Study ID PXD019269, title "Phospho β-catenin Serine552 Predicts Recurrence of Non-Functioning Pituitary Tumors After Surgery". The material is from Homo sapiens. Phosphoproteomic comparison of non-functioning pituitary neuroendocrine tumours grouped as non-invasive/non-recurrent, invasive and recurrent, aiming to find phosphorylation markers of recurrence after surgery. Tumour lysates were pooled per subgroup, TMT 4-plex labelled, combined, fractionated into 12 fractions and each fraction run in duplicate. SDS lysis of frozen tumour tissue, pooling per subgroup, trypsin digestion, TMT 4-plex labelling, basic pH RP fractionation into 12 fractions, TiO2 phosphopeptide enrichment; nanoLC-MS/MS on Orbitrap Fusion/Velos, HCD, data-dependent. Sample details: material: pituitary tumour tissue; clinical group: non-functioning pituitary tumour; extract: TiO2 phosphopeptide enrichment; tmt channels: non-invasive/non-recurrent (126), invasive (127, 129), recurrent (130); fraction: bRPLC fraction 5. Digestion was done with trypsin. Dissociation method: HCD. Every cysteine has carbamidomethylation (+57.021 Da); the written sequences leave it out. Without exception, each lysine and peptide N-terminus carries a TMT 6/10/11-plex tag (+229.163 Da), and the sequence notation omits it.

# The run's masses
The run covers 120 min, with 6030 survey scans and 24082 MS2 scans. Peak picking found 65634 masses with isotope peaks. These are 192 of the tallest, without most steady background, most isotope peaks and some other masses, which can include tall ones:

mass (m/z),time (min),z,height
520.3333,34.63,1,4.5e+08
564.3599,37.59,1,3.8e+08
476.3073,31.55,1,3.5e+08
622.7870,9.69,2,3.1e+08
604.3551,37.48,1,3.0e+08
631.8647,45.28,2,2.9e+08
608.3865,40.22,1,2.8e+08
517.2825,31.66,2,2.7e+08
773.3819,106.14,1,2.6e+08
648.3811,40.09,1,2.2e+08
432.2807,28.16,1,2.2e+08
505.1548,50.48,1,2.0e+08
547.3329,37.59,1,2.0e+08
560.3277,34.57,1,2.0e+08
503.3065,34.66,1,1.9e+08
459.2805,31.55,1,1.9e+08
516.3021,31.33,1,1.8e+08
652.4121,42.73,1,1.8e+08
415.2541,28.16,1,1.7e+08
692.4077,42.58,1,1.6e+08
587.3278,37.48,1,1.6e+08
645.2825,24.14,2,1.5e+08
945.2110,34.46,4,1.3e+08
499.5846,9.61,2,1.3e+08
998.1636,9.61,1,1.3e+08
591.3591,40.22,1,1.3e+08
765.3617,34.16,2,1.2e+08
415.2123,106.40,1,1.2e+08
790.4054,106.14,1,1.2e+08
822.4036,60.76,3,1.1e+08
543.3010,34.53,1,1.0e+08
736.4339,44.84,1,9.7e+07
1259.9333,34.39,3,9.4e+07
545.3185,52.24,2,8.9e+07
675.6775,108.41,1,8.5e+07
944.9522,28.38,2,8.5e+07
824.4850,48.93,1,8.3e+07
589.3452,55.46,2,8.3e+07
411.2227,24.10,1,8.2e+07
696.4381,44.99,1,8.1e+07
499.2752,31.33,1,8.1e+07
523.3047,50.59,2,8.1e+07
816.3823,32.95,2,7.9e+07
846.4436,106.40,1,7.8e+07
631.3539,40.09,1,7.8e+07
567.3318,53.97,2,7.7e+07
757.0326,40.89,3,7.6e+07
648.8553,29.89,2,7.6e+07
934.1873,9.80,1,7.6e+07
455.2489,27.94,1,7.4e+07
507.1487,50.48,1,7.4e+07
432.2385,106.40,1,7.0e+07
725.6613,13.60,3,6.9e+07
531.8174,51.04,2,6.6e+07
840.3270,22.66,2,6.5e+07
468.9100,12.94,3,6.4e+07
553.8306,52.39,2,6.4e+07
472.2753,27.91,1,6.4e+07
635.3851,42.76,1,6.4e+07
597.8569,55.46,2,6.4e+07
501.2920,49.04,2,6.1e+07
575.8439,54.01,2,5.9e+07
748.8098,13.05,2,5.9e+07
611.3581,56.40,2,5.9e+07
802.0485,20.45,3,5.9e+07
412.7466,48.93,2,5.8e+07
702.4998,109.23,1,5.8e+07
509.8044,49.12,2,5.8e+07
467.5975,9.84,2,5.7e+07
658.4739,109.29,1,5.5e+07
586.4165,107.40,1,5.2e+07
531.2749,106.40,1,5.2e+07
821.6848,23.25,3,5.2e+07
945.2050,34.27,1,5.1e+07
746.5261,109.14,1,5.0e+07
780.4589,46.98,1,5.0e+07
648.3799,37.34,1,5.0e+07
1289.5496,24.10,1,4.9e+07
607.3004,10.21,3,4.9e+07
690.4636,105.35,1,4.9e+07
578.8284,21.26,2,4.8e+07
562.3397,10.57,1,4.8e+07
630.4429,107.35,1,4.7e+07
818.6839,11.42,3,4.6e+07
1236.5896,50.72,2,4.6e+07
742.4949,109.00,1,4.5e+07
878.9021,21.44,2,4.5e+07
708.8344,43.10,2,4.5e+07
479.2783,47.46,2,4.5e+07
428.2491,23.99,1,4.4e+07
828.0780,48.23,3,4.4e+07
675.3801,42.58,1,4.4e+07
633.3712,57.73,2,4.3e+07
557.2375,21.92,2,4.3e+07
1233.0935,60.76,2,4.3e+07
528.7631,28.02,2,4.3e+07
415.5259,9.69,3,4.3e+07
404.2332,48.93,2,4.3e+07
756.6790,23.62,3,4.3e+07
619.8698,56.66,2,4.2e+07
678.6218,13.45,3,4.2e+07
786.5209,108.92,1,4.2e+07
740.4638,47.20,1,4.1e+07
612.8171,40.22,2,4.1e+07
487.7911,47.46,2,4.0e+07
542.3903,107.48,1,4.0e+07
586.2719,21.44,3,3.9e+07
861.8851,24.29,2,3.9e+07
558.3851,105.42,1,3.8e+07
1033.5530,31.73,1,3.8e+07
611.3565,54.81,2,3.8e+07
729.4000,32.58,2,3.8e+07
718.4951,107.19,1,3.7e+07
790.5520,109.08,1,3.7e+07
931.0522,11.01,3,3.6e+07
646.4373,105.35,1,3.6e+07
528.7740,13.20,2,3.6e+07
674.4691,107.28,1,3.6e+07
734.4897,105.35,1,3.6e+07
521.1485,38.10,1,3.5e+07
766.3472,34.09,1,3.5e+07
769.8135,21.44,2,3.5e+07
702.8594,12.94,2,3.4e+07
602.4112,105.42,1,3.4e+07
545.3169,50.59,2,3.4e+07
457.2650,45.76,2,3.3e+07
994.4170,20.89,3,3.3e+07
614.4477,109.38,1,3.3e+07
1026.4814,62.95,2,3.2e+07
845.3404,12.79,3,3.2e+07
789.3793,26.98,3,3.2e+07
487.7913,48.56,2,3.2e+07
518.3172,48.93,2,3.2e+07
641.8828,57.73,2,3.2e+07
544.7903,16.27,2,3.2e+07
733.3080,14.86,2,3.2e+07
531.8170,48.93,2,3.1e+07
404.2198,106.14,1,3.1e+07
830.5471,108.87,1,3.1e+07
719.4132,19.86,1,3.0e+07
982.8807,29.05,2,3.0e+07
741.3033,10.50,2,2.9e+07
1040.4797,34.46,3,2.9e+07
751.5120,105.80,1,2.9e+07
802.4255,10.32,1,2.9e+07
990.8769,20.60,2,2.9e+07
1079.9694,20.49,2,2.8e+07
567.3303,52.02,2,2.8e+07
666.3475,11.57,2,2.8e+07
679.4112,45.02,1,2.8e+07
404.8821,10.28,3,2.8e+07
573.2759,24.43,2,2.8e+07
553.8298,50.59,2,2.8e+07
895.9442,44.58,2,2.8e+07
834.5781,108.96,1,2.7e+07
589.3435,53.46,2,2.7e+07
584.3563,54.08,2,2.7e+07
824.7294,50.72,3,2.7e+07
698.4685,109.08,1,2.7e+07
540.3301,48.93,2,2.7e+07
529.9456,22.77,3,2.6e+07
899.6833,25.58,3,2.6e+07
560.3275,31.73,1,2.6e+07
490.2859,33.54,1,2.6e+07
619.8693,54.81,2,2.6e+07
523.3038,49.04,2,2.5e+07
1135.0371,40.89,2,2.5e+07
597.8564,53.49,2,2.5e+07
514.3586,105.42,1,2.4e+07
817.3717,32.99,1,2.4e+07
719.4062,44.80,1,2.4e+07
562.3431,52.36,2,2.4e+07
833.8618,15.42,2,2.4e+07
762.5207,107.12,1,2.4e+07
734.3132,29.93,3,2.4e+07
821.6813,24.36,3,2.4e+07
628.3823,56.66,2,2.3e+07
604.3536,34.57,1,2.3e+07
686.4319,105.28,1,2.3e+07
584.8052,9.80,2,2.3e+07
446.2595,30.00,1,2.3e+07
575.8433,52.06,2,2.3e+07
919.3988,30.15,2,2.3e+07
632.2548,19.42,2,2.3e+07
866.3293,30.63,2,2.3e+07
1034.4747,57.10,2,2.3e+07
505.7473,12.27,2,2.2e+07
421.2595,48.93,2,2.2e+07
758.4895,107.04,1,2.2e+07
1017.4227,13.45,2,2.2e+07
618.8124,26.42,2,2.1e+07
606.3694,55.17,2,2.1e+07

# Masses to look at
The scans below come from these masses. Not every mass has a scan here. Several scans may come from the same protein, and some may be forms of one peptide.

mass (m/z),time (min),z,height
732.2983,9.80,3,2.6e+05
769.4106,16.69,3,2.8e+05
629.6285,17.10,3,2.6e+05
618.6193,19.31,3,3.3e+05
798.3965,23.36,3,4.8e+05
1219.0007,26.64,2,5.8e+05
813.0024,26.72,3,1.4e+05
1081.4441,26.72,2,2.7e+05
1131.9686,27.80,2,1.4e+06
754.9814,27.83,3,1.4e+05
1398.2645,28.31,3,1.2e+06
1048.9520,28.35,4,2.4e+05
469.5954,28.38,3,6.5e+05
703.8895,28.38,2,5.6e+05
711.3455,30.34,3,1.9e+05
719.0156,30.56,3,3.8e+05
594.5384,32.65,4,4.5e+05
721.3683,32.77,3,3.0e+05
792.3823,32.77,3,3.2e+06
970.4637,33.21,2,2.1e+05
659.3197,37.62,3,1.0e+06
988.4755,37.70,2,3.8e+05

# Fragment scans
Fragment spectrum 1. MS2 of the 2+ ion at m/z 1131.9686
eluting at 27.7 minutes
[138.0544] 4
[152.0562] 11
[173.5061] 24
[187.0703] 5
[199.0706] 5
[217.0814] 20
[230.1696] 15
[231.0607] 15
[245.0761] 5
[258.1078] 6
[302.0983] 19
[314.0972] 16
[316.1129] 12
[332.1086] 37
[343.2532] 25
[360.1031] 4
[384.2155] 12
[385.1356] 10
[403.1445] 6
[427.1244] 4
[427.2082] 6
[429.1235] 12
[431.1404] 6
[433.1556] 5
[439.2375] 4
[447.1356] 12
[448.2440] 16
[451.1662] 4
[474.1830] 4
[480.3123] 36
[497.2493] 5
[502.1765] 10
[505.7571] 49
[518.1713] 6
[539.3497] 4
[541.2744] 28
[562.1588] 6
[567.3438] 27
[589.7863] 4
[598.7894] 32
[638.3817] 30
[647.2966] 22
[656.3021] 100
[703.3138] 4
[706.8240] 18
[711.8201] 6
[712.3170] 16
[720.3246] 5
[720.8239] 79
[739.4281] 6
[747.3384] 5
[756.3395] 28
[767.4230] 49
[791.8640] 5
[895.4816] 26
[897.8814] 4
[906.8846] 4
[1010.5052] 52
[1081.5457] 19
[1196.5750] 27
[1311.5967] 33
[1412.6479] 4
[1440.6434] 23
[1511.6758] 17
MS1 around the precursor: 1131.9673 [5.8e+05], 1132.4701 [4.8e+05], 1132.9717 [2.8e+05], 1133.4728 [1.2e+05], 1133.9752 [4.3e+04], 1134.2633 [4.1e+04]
Fragment assignments: 451.1662 y4 | 343.2532 b1 +L | 480.3123 b2 +H | 567.3438 b3 +S | 638.3817 b4 +A | 767.4230 b5 +E | 895.4816 b6 +Q | 1010.5052 b7 +D | 1081.5457 b8 +A | 1196.5750 b9 +D | 598.7894 b9++ | 1311.5967 b10 +D | 656.3021 b10++ | 1440.6434 b11 +E | 720.8239 b11++ | 1511.6758 b12 +A | 756.3395 b12++ | 791.8640 b13++ +A | 906.8846 b15++ +DD | 217.0814 y2-H2O | 332.1086 y3-H2O | 433.1556 y4-H2O | 589.7863 b9-H2O++ | 647.2966 b10-H2O++ | 711.8201 b11-H2O++ | 712.3170 b11-NH3++ | 747.3384 b12-H2O++ | 897.8814 b15-H2O++ | 539.3497 a3 | 739.4281 a5 | 1412.6479 a11 | 187.0703 internal-DA | 231.0607 internal-DD | 245.0761 internal-DE | 258.1078 internal-EQ | 302.0983 internal-DAD | 316.1129 internal-DEA | 360.1031 internal-DDE | 403.1445 internal-ADDT | 431.1404 internal-ADDE | 447.1356 internal-DDTD | 230.1696 tag ion
ID: LHSAEQDADDEAADDTDDT - 99%

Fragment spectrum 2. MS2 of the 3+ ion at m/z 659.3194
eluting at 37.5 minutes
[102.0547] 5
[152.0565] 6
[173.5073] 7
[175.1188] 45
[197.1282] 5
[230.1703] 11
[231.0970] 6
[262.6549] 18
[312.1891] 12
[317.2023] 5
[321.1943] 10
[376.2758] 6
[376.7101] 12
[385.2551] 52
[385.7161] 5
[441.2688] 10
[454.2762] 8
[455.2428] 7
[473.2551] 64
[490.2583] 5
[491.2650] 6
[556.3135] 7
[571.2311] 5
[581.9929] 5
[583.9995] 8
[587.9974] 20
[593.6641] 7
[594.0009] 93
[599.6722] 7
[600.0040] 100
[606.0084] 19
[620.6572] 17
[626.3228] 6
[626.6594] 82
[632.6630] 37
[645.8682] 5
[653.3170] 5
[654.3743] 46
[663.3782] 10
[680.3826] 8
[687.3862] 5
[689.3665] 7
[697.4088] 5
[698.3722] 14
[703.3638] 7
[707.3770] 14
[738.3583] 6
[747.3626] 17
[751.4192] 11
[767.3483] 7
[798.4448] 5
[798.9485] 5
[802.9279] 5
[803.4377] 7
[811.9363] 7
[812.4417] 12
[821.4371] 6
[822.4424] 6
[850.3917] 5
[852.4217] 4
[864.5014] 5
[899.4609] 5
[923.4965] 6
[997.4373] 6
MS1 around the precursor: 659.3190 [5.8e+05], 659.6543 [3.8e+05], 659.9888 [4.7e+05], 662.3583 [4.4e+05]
Fragment assignments: 175.1188 y1 +R | 385.2551 y3 +PI | 490.2583 y8++ | 703.3638 y12++ | 317.2023 b1 +S | 571.2311 b3 +SS[Phospho] | 767.3483 b5 +PV | 997.4373 b7 +TE | 454.2762 y4-H3PO4 | 697.4088 y6-H3PO4 | 441.2688 y8-H3PO4++ | 556.3135 y10-H3PO4++ | 654.3743 y12-H3PO4++ | 473.2551 b3-H3PO4 | 850.3917 b6-H2O | 899.4609 b7-H3PO4 | 747.3626 b12-H3PO4++ | 852.4217 b14-H3PO4++ | 626.6594 p-H3PO4+++ | 653.3170 p-H2O+++ | 197.1282 internal-PV | 231.0970 internal-TE | 102.0547 E immonium | 230.1703 tag ion
ID: SSS[Phospho]PVTELASRS[Phospho]PIR - 90%; alternatively SS[Phospho]SPVTELASRS[Phospho]PIR - 5%
Same sequence; the site is what is uncertain.

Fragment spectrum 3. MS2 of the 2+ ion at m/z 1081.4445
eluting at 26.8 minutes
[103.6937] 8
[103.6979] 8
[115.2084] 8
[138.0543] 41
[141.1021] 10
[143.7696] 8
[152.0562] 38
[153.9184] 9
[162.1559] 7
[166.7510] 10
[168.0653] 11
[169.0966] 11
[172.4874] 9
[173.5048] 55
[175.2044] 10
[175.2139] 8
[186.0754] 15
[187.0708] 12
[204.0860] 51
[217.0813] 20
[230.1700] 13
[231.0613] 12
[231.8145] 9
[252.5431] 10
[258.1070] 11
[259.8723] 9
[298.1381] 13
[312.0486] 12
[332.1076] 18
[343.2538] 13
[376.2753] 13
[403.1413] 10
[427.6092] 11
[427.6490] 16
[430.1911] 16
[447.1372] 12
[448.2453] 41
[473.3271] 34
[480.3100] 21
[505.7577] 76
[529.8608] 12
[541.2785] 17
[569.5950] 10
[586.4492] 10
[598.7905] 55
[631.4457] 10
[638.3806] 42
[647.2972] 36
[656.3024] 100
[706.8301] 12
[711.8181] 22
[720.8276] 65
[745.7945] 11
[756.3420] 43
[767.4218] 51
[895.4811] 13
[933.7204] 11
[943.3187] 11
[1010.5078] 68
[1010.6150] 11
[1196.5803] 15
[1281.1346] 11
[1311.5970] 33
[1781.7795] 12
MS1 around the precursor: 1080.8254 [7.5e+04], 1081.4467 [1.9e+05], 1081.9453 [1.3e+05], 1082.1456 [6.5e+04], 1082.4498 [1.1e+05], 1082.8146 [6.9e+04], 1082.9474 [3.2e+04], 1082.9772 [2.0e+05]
Compared with scan 1, the neutral mass is about 101.05 Da lighter. Shared peaks include scan 1's b6, b7, b9, b9++, b10, b10++, b11++ and b12++.
Fragment assignments: 343.2538 b1 +L | 480.3100 b2 +H | 638.3806 b4 +SA | 767.4218 b5 +E | 895.4811 b6 +Q | 1010.5078 b7 +D | 1196.5803 b9 +AD | 598.7905 b9++ | 1311.5970 b10 +D | 656.3024 b10++ | 720.8276 b11++ +E | 756.3420 b12++ +A | 231.0613 y2-H2O | 332.1076 y3-H2O | 447.1372 y4-H2O | 647.2972 b10-H2O++ | 711.8181 b11-H2O++ | 187.0708 internal-DA | 217.0813 internal-DT | 258.1070 internal-EQ | 230.1700 tag ion
ID: LHSAEQDADDEAADDTDD - 99%

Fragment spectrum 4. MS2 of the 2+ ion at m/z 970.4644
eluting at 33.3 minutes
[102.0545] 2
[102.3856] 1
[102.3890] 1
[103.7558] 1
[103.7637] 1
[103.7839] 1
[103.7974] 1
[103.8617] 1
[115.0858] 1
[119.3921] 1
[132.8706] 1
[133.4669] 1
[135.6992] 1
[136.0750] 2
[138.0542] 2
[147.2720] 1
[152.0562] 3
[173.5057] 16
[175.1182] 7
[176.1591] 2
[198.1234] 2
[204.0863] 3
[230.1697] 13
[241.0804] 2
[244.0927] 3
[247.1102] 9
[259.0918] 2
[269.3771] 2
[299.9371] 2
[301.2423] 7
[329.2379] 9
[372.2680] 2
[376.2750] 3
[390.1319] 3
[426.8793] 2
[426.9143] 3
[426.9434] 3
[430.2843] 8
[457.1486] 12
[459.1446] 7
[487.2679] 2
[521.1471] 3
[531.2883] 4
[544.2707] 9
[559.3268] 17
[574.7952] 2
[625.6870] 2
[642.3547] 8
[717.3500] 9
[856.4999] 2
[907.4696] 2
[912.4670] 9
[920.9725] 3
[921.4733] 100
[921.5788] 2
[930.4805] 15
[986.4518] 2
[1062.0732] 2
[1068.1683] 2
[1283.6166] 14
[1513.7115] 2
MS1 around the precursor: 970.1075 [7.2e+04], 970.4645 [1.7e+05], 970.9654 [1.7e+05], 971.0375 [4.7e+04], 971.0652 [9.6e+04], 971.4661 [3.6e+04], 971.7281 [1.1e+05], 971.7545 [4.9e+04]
Fragment assignments: 175.1182 y1 +R | 531.2883 y4 +QVE | 717.3500 y6 +GE | 329.2379 b1 +V | 430.2843 b2 +T | 559.3268 b3 +E | 856.4999 b6 +PIS | 986.4518 y9-H3PO4 | 1283.6166 y12-H3PO4 | 1513.7115 y14-H3PO4 | 301.2423 a1 | 921.4733 p-H3PO4++ | 102.0545 E immonium | 230.1697 tag ion
ID: VTEPISAES[Phospho]GEQVER - 95%

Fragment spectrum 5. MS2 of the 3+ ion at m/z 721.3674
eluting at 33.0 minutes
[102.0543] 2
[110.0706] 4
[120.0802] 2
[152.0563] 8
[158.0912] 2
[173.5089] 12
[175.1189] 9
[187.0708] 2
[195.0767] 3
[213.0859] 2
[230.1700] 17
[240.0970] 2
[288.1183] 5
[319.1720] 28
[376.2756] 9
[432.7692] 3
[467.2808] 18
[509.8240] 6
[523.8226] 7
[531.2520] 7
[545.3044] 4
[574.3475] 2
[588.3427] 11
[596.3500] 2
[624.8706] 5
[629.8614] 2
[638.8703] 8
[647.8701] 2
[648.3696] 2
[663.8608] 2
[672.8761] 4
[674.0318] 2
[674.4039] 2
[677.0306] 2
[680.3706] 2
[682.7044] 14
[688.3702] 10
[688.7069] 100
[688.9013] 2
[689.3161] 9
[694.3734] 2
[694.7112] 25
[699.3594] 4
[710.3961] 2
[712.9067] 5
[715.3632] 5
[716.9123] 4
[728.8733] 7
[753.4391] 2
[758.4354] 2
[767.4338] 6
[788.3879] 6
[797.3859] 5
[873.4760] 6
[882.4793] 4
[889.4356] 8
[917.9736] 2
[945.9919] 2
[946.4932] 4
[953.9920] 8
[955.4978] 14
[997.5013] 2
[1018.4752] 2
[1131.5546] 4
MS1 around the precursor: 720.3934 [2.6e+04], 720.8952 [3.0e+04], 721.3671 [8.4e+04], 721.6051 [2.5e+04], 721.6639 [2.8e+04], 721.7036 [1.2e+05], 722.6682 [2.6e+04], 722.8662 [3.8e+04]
Fragment assignments: 175.1189 y1 +R | 319.1720 y3 +SG | 531.2520 y5 +PD | 689.3161 y7 +GT | 788.3879 y8 +V | 889.4356 y9 +T | 1018.4752 y10 +E | 1131.5546 y11 +L | 432.7692 b3++ +YKN | 158.0912 y1-NH3 | 467.2808 b4-H3PO4++ | 523.8226 b5-H3PO4++ | 588.3427 b6-H3PO4++ | 638.8703 b7-H3PO4++ | 728.8733 b8-NH3++ | 716.9123 b9-H3PO4++ | 767.4338 b10-H3PO4++ | 873.4760 b12-H3PO4++ | 688.7069 p-H3PO4+++ | 715.3632 p-H2O+++ | 213.0859 internal-PD | 102.0543 E immonium | 230.1700 tag ion
ID: YKNS[Phospho]LETVGTPDSGR - 99%

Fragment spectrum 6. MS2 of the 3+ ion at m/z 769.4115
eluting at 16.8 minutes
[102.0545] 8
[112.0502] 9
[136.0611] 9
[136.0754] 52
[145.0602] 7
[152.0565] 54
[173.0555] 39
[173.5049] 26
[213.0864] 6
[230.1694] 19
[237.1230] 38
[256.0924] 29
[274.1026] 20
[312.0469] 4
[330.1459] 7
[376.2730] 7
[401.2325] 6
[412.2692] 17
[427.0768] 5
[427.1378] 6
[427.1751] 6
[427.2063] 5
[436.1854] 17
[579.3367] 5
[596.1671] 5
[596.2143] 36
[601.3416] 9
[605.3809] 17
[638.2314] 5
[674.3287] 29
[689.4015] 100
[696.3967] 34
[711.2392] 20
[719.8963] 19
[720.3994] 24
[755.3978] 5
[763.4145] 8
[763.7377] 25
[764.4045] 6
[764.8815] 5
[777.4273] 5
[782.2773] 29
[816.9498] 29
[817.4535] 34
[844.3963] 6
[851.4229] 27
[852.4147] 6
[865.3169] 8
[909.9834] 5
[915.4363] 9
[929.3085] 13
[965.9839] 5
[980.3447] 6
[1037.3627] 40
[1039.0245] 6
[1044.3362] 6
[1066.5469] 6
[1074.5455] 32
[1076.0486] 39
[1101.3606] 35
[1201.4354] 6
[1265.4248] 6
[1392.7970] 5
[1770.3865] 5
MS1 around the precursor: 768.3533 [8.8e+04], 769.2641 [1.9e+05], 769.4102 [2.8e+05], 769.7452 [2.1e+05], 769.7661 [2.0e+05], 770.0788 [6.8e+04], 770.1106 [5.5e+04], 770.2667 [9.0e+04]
Fragment assignments: 376.2730 y1 +K | 605.3809 y4 +TGA | 777.4273 y6 +GD | 696.3967 y10++ | 816.9498 y13++ +P[Oxidation]GA | 909.9834 y15++ +GE | 401.2325 b2 +GN | 674.3287 b5 +SGE | 844.3963 b7 +P[Oxidation]G | 915.4363 b8 +A | 851.4229 b14++ | 965.9839 b17++ +TGA | 763.7377 p-NH3+++ | 256.0924 internal-SGE-H2O | 274.1026 internal-SGE | 102.0545 E immonium | 230.1694 tag ion | 817.4535 y13++ M+1
ID: GNSGEP[Oxidation]GAP[Oxidation]GSKGDTGAK - 75%; alternatively another sequence or form - 25%

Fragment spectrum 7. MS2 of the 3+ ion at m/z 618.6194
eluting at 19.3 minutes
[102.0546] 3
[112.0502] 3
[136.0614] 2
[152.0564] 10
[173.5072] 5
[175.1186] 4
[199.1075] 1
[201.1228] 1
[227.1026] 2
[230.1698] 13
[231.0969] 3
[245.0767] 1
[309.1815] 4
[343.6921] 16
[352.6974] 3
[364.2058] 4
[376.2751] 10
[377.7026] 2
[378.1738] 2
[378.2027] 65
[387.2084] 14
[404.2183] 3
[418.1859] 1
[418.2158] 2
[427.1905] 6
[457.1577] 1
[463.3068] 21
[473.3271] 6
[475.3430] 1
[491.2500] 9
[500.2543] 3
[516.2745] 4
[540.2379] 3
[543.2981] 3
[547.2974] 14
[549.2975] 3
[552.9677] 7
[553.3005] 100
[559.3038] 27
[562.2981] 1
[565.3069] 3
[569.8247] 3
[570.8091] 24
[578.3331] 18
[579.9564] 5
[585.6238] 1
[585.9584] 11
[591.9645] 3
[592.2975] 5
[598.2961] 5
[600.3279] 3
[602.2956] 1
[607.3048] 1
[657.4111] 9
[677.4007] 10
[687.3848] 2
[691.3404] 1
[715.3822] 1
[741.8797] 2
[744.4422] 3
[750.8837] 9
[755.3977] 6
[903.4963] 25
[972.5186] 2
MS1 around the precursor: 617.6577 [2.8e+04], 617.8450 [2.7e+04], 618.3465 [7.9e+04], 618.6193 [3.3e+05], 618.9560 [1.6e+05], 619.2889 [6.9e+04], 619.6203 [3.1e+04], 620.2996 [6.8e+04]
Fragment assignments: 376.2751 y1 +K | 463.3068 y2 +S | 578.3331 y3 +D | 677.4007 y4 +V | 903.4963 y6 +PE | 309.1815 b4++ | 972.5186 y7-H3PO4 | 600.3279 b4-NH3 | 343.6921 b5-H3PO4++ | 427.1905 b6-H3PO4++ | 540.2379 b8-H3PO4++ | 585.9584 p-H3PO4+++ | 102.0546 E immonium | 230.1698 tag ion
ID: SRSGS[Phospho]S[Phospho]PEVDSK - 95%

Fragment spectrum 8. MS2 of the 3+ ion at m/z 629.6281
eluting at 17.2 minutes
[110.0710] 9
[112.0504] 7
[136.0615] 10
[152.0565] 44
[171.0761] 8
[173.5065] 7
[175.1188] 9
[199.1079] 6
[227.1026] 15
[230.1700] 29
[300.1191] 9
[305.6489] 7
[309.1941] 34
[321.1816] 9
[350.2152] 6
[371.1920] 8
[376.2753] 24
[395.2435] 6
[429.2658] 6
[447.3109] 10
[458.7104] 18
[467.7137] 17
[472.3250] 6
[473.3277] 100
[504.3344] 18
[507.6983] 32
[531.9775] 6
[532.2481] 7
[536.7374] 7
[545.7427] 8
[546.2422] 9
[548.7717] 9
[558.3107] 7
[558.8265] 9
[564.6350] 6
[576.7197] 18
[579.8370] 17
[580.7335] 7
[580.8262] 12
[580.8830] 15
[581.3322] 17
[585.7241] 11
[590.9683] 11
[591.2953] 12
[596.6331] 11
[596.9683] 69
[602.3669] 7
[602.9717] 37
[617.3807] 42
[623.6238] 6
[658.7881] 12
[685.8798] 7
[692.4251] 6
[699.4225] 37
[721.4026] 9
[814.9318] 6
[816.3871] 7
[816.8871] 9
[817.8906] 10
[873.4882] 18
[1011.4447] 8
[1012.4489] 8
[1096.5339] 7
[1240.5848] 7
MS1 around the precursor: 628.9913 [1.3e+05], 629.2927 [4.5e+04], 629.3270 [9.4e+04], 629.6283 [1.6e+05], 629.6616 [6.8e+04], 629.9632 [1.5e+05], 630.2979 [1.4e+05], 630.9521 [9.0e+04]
Fragment assignments: 376.2753 y1 +K | 473.3277 y2 +P | 602.3669 y3 +E | 699.4225 y4 +P | 350.2152 y4++ | 873.4882 y6 +SS | 305.6489 b3++ +GRS[Phospho] | 507.6983 b6++ +ECD | 321.1816 b4-H3PO4++ | 458.7104 b6-H3PO4++ | 545.7427 b8-H3PO4++ | 585.7241 b8-H2O++ | 658.7881 b10-H3PO4++ | 596.9683 p-H3PO4+++ | 623.6238 p-H2O+++ | 230.1700 tag ion | 546.2422 b8-H3PO4++ M+1
ID: GRS[Phospho]ECDSSPEPK - 99%

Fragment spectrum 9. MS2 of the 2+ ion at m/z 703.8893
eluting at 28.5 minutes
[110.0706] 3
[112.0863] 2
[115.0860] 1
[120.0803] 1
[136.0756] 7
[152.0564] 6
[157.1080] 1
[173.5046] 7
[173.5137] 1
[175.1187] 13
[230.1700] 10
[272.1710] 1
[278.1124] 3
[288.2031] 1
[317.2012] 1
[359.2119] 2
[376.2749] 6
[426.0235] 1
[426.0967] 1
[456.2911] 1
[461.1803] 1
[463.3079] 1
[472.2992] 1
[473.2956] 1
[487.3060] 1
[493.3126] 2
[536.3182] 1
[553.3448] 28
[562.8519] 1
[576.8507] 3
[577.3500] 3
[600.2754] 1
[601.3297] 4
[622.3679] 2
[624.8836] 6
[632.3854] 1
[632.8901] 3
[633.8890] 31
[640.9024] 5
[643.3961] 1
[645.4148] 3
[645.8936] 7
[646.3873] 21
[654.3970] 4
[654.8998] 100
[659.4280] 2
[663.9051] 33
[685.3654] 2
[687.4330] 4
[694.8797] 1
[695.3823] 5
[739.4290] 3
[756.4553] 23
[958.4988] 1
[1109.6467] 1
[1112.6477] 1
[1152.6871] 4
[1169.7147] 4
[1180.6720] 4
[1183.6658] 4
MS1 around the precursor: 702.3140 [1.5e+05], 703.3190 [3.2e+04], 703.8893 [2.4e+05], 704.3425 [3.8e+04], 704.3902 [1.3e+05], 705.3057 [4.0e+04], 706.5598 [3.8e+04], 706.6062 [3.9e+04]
Fragment assignments: 175.1187 y1 +R | 288.2031 y2 +I | 456.2911 y4 +PA | 553.3448 y5 +P | 317.2012 b1 +S | 687.4330 b4 +LTR | 157.1080 y1-H2O | 536.3182 y5-NH3 | 622.3679 y6-H3PO4 | 756.4553 b5-H3PO4 | 654.8998 p-H3PO4++ | 694.8797 p-H2O++ | 112.0863 R-NH3 immonium | 230.1700 tag ion
ID: SLTRS[Phospho]PPAIR - 99%

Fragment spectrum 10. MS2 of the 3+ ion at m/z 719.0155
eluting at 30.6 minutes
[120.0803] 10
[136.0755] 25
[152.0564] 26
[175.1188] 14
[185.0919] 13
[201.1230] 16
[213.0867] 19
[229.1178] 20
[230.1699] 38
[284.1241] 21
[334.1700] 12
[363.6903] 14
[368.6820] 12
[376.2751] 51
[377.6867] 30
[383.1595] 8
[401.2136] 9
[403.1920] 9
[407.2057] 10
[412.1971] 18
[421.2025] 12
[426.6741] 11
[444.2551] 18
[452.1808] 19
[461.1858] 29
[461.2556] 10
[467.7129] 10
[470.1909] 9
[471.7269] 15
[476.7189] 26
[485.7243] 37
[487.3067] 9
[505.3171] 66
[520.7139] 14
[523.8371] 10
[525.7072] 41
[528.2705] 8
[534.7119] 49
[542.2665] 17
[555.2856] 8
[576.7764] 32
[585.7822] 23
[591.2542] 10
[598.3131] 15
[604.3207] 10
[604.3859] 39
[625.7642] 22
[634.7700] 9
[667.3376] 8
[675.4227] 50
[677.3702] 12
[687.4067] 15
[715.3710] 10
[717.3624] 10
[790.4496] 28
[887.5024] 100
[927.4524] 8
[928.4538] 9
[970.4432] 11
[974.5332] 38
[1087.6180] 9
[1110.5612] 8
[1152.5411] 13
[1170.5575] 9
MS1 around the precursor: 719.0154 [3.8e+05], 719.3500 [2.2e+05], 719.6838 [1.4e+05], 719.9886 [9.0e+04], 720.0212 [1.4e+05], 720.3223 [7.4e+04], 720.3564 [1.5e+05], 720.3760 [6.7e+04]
Fragment assignments: 376.2751 y1 +K | 505.3171 y2 +E | 604.3859 y3 +V | 675.4227 y4 +A | 790.4496 y5 +D | 887.5024 y6 +P | 444.2551 y6++ | 974.5332 y7 +S | 1087.6180 y8 +L | 461.2556 b3 +SSG | 598.3131 b4 +H | 383.1595 b5++ +S[Phospho] | 426.6741 b6++ +S | 470.1909 b7++ +S | 534.7119 b8++ +E | 591.2542 b9++ +L | 634.7700 b10++ +S | 487.3067 y2-H2O | 667.3376 b5-H3PO4 | 334.1700 b5-H3PO4++ | 377.6867 b6-H3PO4++ | 421.2025 b7-H3PO4++ | 461.1858 b7-H2O++ | 970.4432 b8-H3PO4 | 485.7243 b8-H3PO4++ | 525.7072 b8-H2O++ | 542.2665 b9-H3PO4++ | 1170.5575 b10-H3PO4 | 585.7822 b10-H3PO4++ | 625.7642 b10-H2O++ | 185.0919 internal-SP | 201.1230 internal-LS | 213.0867 internal-PD | 229.1178 internal-VE | 284.1241 internal-PDA | 230.1699 tag ion
ID: SSGHS[Phospho]SSELSPDAVEK - 98%

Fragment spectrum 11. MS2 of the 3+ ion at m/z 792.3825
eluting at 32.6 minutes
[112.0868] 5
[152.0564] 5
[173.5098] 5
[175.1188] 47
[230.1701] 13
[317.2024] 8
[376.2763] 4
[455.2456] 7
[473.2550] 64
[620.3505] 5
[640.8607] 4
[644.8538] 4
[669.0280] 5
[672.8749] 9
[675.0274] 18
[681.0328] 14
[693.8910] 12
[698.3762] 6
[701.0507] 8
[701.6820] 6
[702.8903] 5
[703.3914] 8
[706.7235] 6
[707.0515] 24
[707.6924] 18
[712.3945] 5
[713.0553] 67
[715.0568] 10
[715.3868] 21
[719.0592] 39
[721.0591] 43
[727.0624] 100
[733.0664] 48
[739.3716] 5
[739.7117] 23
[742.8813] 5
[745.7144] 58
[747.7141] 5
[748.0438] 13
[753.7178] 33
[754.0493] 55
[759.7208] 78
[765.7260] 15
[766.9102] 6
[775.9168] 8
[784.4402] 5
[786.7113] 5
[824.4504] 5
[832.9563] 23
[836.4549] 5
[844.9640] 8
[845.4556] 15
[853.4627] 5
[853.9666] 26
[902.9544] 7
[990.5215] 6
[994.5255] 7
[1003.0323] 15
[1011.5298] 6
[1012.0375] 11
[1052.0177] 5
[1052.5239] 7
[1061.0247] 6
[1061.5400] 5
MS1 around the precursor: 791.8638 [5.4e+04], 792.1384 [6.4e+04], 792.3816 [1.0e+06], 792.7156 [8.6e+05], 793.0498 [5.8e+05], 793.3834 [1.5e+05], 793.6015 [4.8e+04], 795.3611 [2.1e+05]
Against scan 2, the neutral mass is about 399.19 Da heavier. Recurring here: that scan's b1 and y1. Moved by the same mass, divided by the ion's charge: scan 2's y3 to 784.4402 (y6 here), y12++ to 902.9544 (y15++ here).
Fragment assignments: 175.1188 y1 +R | 784.4402 y6 | 902.9544 y15++ | 317.2024 b1 +S | 853.4627 y7-H3PO4 | 640.8607 y11-H3PO4++ | 853.9666 y15-H3PO4++ | 473.2550 b3-H3PO4 | 994.5255 b16-H3PO4++ | 1052.0177 b17-H3PO4++ | 759.7208 p-H3PO4+++ | 786.7113 p-NH3+++ | 112.0868 R-NH3 immonium | 230.1701 tag ion | 1052.5239 b17-H3PO4++ M+1
ID: SSS[Phospho]PVTELASRS[Phospho]PIRQDR - 75%; alternatively SSS[Phospho]PVTELAS[Phospho]RSPIRQDR - 5%; alternatively another sequence or form - 20%
Same sequence; the site is what is uncertain.

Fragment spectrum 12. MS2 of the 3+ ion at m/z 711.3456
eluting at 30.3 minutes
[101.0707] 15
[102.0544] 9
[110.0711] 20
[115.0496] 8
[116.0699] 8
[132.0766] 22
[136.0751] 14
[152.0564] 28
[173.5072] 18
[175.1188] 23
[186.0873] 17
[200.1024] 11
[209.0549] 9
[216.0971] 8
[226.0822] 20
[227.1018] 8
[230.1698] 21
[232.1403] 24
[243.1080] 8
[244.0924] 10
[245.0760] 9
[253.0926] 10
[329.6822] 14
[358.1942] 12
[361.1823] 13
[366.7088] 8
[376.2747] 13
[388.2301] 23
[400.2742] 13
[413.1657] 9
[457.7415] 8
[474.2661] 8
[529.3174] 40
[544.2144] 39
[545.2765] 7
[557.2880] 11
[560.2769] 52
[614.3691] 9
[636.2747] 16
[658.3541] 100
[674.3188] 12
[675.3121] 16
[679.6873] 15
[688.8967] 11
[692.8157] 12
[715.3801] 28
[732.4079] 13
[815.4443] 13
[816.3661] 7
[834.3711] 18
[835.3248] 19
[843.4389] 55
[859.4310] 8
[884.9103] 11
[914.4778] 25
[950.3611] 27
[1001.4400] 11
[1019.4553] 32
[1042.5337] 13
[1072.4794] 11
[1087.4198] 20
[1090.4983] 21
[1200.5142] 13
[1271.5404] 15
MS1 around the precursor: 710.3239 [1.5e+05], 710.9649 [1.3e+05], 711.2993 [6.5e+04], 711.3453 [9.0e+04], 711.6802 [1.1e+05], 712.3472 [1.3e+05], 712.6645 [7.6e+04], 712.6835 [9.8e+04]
Fragment assignments: 175.1188 y1 +R | 232.1403 y2 +G | 361.1823 y3 +E | 474.2661 y4 +L | 834.3711 y7 +CP[Oxidation]S | 1019.4553 y9 +GQ | 1090.4983 y10 +A | 400.2742 b2 +GL | 529.3174 b3 +E | 658.3541 b4 +E | 715.3801 b5 +G | 843.4389 b6 +Q | 914.4778 b7 +A | 1042.5337 b8 +Q | 816.3661 y7-H2O | 1001.4400 y9-H2O | 1072.4794 y10-H2O | 815.4443 a6 | 101.0707 Q immonium | 102.0544 E immonium | 230.1698 tag ion
ID: GLEEGQAQAGQCP[Oxidation]SLEGR - 75%; alternatively another sequence or form - 25%

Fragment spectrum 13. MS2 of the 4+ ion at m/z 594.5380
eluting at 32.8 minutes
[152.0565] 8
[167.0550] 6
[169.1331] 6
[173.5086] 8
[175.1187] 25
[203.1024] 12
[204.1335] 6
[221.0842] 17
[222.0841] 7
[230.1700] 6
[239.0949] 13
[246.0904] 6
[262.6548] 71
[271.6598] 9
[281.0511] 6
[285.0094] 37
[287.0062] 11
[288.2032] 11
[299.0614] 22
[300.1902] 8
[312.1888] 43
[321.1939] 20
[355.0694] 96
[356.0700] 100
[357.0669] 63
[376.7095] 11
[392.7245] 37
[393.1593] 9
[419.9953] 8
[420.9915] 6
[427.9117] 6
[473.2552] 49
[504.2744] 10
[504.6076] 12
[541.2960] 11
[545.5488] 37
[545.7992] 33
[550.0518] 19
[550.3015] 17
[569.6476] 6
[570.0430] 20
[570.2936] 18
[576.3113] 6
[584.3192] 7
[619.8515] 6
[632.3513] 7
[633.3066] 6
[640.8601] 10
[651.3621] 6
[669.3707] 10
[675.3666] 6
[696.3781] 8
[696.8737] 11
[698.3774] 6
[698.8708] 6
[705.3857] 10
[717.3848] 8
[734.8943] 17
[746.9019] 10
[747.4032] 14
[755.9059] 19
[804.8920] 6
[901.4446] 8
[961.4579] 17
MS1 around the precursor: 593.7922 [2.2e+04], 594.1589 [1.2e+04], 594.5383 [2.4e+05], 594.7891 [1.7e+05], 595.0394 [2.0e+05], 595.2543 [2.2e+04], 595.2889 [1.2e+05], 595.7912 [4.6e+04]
Fragment assignments: 175.1187 y1 +R | 392.7245 y6++ | 633.3066 y10++ | 804.8920 y13++ +TEL | 584.3192 y10-H3PO4++ | 640.8601 y11-H3PO4++ | 705.3857 y12-H3PO4++ | 755.9059 y13-H3PO4++ | 473.2552 b3-H3PO4 | 669.3707 b5-H3PO4 | 570.0430 p-H3PO4++++ | 230.1700 tag ion | 570.2936 p-H3PO4++++ M+1
ID: SSS[Phospho]PVTELASRS[Phospho]PIRQDR - 55%; alternatively SS[Phospho]SPVTELASRS[Phospho]PIRQDR - 15%; alternatively SSS[Phospho]PVTELAS[Phospho]RSPIRQDR - 10%; alternatively another sequence or form - 20%
Same sequence; the site is what is uncertain.

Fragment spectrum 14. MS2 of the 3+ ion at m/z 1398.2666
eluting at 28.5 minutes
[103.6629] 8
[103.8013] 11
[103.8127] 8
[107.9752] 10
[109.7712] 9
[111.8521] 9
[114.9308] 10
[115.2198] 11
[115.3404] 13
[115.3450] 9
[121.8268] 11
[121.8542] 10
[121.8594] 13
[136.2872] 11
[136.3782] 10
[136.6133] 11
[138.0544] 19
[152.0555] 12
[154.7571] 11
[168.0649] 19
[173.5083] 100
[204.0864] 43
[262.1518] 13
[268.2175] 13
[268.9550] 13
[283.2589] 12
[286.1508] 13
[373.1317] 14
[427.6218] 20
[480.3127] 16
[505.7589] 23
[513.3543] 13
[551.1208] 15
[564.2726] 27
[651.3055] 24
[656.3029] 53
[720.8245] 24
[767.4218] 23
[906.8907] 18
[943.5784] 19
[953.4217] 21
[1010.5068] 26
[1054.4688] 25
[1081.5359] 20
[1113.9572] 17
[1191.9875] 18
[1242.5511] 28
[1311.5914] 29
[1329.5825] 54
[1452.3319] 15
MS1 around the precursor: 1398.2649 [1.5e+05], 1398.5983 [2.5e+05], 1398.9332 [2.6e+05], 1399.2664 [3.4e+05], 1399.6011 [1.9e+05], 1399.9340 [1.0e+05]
Against scan 1, this peptide measures about 1929.86 Da heavier. Shared peaks include that scan's b2, b5, b7, b8, b10, b10++, b11++ and b15++.
Fragment assignments: 262.1518 y2 +SR | 564.2726 y6 | 651.3055 y7 +S | 953.4217 y10 +SSQ | 1054.4688 y11 +T | 1242.5511 y13 +ST | 1329.5825 y14 +S | 480.3127 b2 +LH | 767.4218 b5 +SAE | 1010.5068 b7 +QD | 505.7589 b7++ | 1081.5359 b8 +A | 1311.5914 b10 +DD | 656.3029 b10++ | 720.8245 b11++ +E | 906.8907 b15++ | 1113.9572 b19-H2O++ | 373.1317 internal-EQD
ID: LHSAEQDADDEAADDTDDTSSVTSSASSTTSSQSGSGTSR - 90%

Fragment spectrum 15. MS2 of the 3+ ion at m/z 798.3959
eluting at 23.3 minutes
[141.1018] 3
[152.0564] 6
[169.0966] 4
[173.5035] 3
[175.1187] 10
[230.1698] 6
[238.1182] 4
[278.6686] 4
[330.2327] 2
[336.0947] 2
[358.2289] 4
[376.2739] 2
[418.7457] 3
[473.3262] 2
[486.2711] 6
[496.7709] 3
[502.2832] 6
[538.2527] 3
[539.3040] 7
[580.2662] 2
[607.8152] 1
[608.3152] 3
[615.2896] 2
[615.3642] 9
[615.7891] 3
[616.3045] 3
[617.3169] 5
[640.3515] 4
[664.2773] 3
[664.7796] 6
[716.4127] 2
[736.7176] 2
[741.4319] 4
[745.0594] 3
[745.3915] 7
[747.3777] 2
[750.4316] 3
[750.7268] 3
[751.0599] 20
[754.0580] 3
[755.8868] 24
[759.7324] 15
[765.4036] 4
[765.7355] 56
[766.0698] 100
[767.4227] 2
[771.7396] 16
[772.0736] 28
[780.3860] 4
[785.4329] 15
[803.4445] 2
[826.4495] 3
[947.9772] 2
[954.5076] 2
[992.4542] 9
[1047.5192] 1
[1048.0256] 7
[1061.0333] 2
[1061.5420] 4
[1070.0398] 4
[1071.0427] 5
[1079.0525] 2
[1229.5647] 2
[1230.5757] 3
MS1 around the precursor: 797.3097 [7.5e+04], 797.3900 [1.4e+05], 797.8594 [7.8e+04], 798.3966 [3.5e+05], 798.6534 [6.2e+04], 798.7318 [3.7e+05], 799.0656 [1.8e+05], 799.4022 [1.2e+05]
Fragment assignments: 175.1187 y1 +R | 278.6686 y4++ +PQR | 486.2711 y8++ | 607.8152 y10++ +NE | 755.8868 y13++ +PQA | 358.2289 b1 +Q | 502.2832 b3 +GS | 615.3642 b4 +I | 716.4127 b5 +T | 539.3040 y4-NH3 | 640.3515 y5-NH3 | 826.4495 y7-NH3 | 954.5076 y8-NH3 | 747.3777 y13-NH3++ | 785.4329 b6-H3PO4 | 330.2327 a1 | 765.7355 p-H3PO4+++ | 230.1698 tag ion | 766.0698 p-H3PO4+++ M+1
ID: QGSITS[Phospho]PQANEQSVTPQRR - 99%

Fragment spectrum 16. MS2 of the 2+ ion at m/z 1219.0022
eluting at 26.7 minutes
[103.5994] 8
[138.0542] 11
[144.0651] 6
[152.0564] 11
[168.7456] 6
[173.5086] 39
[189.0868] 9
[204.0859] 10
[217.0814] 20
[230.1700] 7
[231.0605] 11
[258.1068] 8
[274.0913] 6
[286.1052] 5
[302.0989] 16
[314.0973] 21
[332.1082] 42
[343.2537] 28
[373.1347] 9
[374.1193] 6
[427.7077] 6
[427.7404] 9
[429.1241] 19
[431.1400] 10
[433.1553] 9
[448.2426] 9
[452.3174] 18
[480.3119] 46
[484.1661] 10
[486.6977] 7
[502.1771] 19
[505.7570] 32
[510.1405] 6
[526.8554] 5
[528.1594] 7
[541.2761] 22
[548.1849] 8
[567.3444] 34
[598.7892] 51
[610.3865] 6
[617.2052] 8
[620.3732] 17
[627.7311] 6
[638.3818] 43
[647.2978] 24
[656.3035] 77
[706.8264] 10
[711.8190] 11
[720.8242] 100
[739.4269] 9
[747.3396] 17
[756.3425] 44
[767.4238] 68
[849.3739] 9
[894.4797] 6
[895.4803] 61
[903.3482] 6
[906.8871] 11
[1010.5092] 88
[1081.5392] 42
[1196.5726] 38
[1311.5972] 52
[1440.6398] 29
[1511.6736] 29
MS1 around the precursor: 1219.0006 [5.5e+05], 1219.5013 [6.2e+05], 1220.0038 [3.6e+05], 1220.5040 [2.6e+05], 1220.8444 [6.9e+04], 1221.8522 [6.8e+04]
Against scan 1, this peptide measures about 174.07 Da heavier. Shared peaks include that scan's b9, b10, b10++, b11, b11++, b12, b12++ and b15++.
Fragment assignments: 343.2537 b1 +L | 480.3119 b2 +H | 567.3444 b3 +S | 638.3818 b4 +A | 767.4238 b5 +E | 895.4803 b6 +Q | 1010.5092 b7 +D | 1081.5392 b8 +A | 1196.5726 b9 +D | 1311.5972 b10 +D | 656.3035 b10++ | 1440.6398 b11 +E | 720.8242 b11++ | 1511.6736 b12 +A | 756.3425 b12++ | 849.3739 b14++ +AD | 906.8871 b15++ +D | 620.3732 b4-H2O | 647.2978 b10-H2O++ | 711.8190 b11-H2O++ | 747.3396 b12-H2O++ | 452.3174 a2 | 610.3865 a4 | 739.4269 a5 | 189.0868 internal-TS | 217.0814 internal-DT | 231.0605 internal-DD | 258.1068 internal-EQ | 302.0989 internal-DAD | 314.0973 internal-DDT-H2O | 332.1082 internal-DDT | 373.1347 internal-EQD | 431.1400 internal-ADDE | 433.1553 internal-TDDT | 230.1700 tag ion
ID: LHSAEQDADDEAADDTDDTSS - 99%

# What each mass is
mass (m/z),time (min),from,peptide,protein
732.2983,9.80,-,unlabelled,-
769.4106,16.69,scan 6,GNSGEP[Oxidation]GAP[Oxidation]GSKGDTGAK (uncertain),"COL1A1, if the peptide is right"
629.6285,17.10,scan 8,GRS[Phospho]ECDSSPEPK,SRRM2
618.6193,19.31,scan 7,SRSGS[Phospho]S[Phospho]PEVDSK,SRRM2
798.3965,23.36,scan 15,QGSITS[Phospho]PQANEQSVTPQRR,SRRM2
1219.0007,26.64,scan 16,LHSAEQDADDEAADDTDDTSS,UBE2O
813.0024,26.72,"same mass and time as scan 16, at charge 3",LHSAEQDADDEAADDTDDTSS,UBE2O
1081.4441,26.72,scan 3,LHSAEQDADDEAADDTDD,UBE2O
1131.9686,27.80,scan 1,LHSAEQDADDEAADDTDDT,UBE2O
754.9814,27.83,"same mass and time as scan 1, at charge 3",LHSAEQDADDEAADDTDDT,UBE2O
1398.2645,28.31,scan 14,LHSAEQDADDEAADDTDDTSSVTSSASSTTSSQSGSGTSR,UBE2O
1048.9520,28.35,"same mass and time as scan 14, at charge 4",LHSAEQDADDEAADDTDDTSSVTSSASSTTSSQSGSGTSR,UBE2O
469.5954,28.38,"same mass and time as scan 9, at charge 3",SLTRS[Phospho]PPAIR,SRRM2
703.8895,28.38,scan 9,SLTRS[Phospho]PPAIR,SRRM2
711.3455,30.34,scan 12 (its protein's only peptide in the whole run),GLEEGQAQAGQCP[Oxidation]SLEGR (uncertain),"EMILIN1, if the peptide is right (rests on one peptide)"
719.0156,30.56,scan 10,SSGHS[Phospho]SSELSPDAVEK,SRRM2
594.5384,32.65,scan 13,SSS[Phospho]PVTELASRS[Phospho]PIRQDR (uncertain),"SRRM2, if the peptide is right"
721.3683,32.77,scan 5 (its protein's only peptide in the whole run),YKNS[Phospho]LETVGTPDSGR,SYT7 (rests on one peptide)
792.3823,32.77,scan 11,SSS[Phospho]PVTELASRS[Phospho]PIRQDR (uncertain),"SRRM2, if the peptide is right"
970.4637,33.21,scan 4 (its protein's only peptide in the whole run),VTEPISAES[Phospho]GEQVER,APOL1 (rests on one peptide)
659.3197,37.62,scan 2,SSS[Phospho]PVTELASRS[Phospho]PIR (site uncertain),SRRM2
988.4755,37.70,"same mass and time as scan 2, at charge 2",SSS[Phospho]PVTELASRS[Phospho]PIR (site uncertain),SRRM2

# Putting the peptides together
- Scans 1, 3, 14 and 16: 4 peptides of (E3-independent) E2 ubiquitin-conjugating enzyme (UBE2O, Q9C0C9). These scans cover residues 473-512 of its 1292 residues.
- Scans 2, 7, 8, 9, 10 and 15: 6 peptides of Serine/arginine repetitive matrix protein 2 (SRRM2, Q9UQ35). These scans cover residues 852-870, 1101-1115, 1378-1393, 1476-1487, 1577-1588 and 2067-2076 of its 2752 residues. Scans 11 and 13 may belong here too.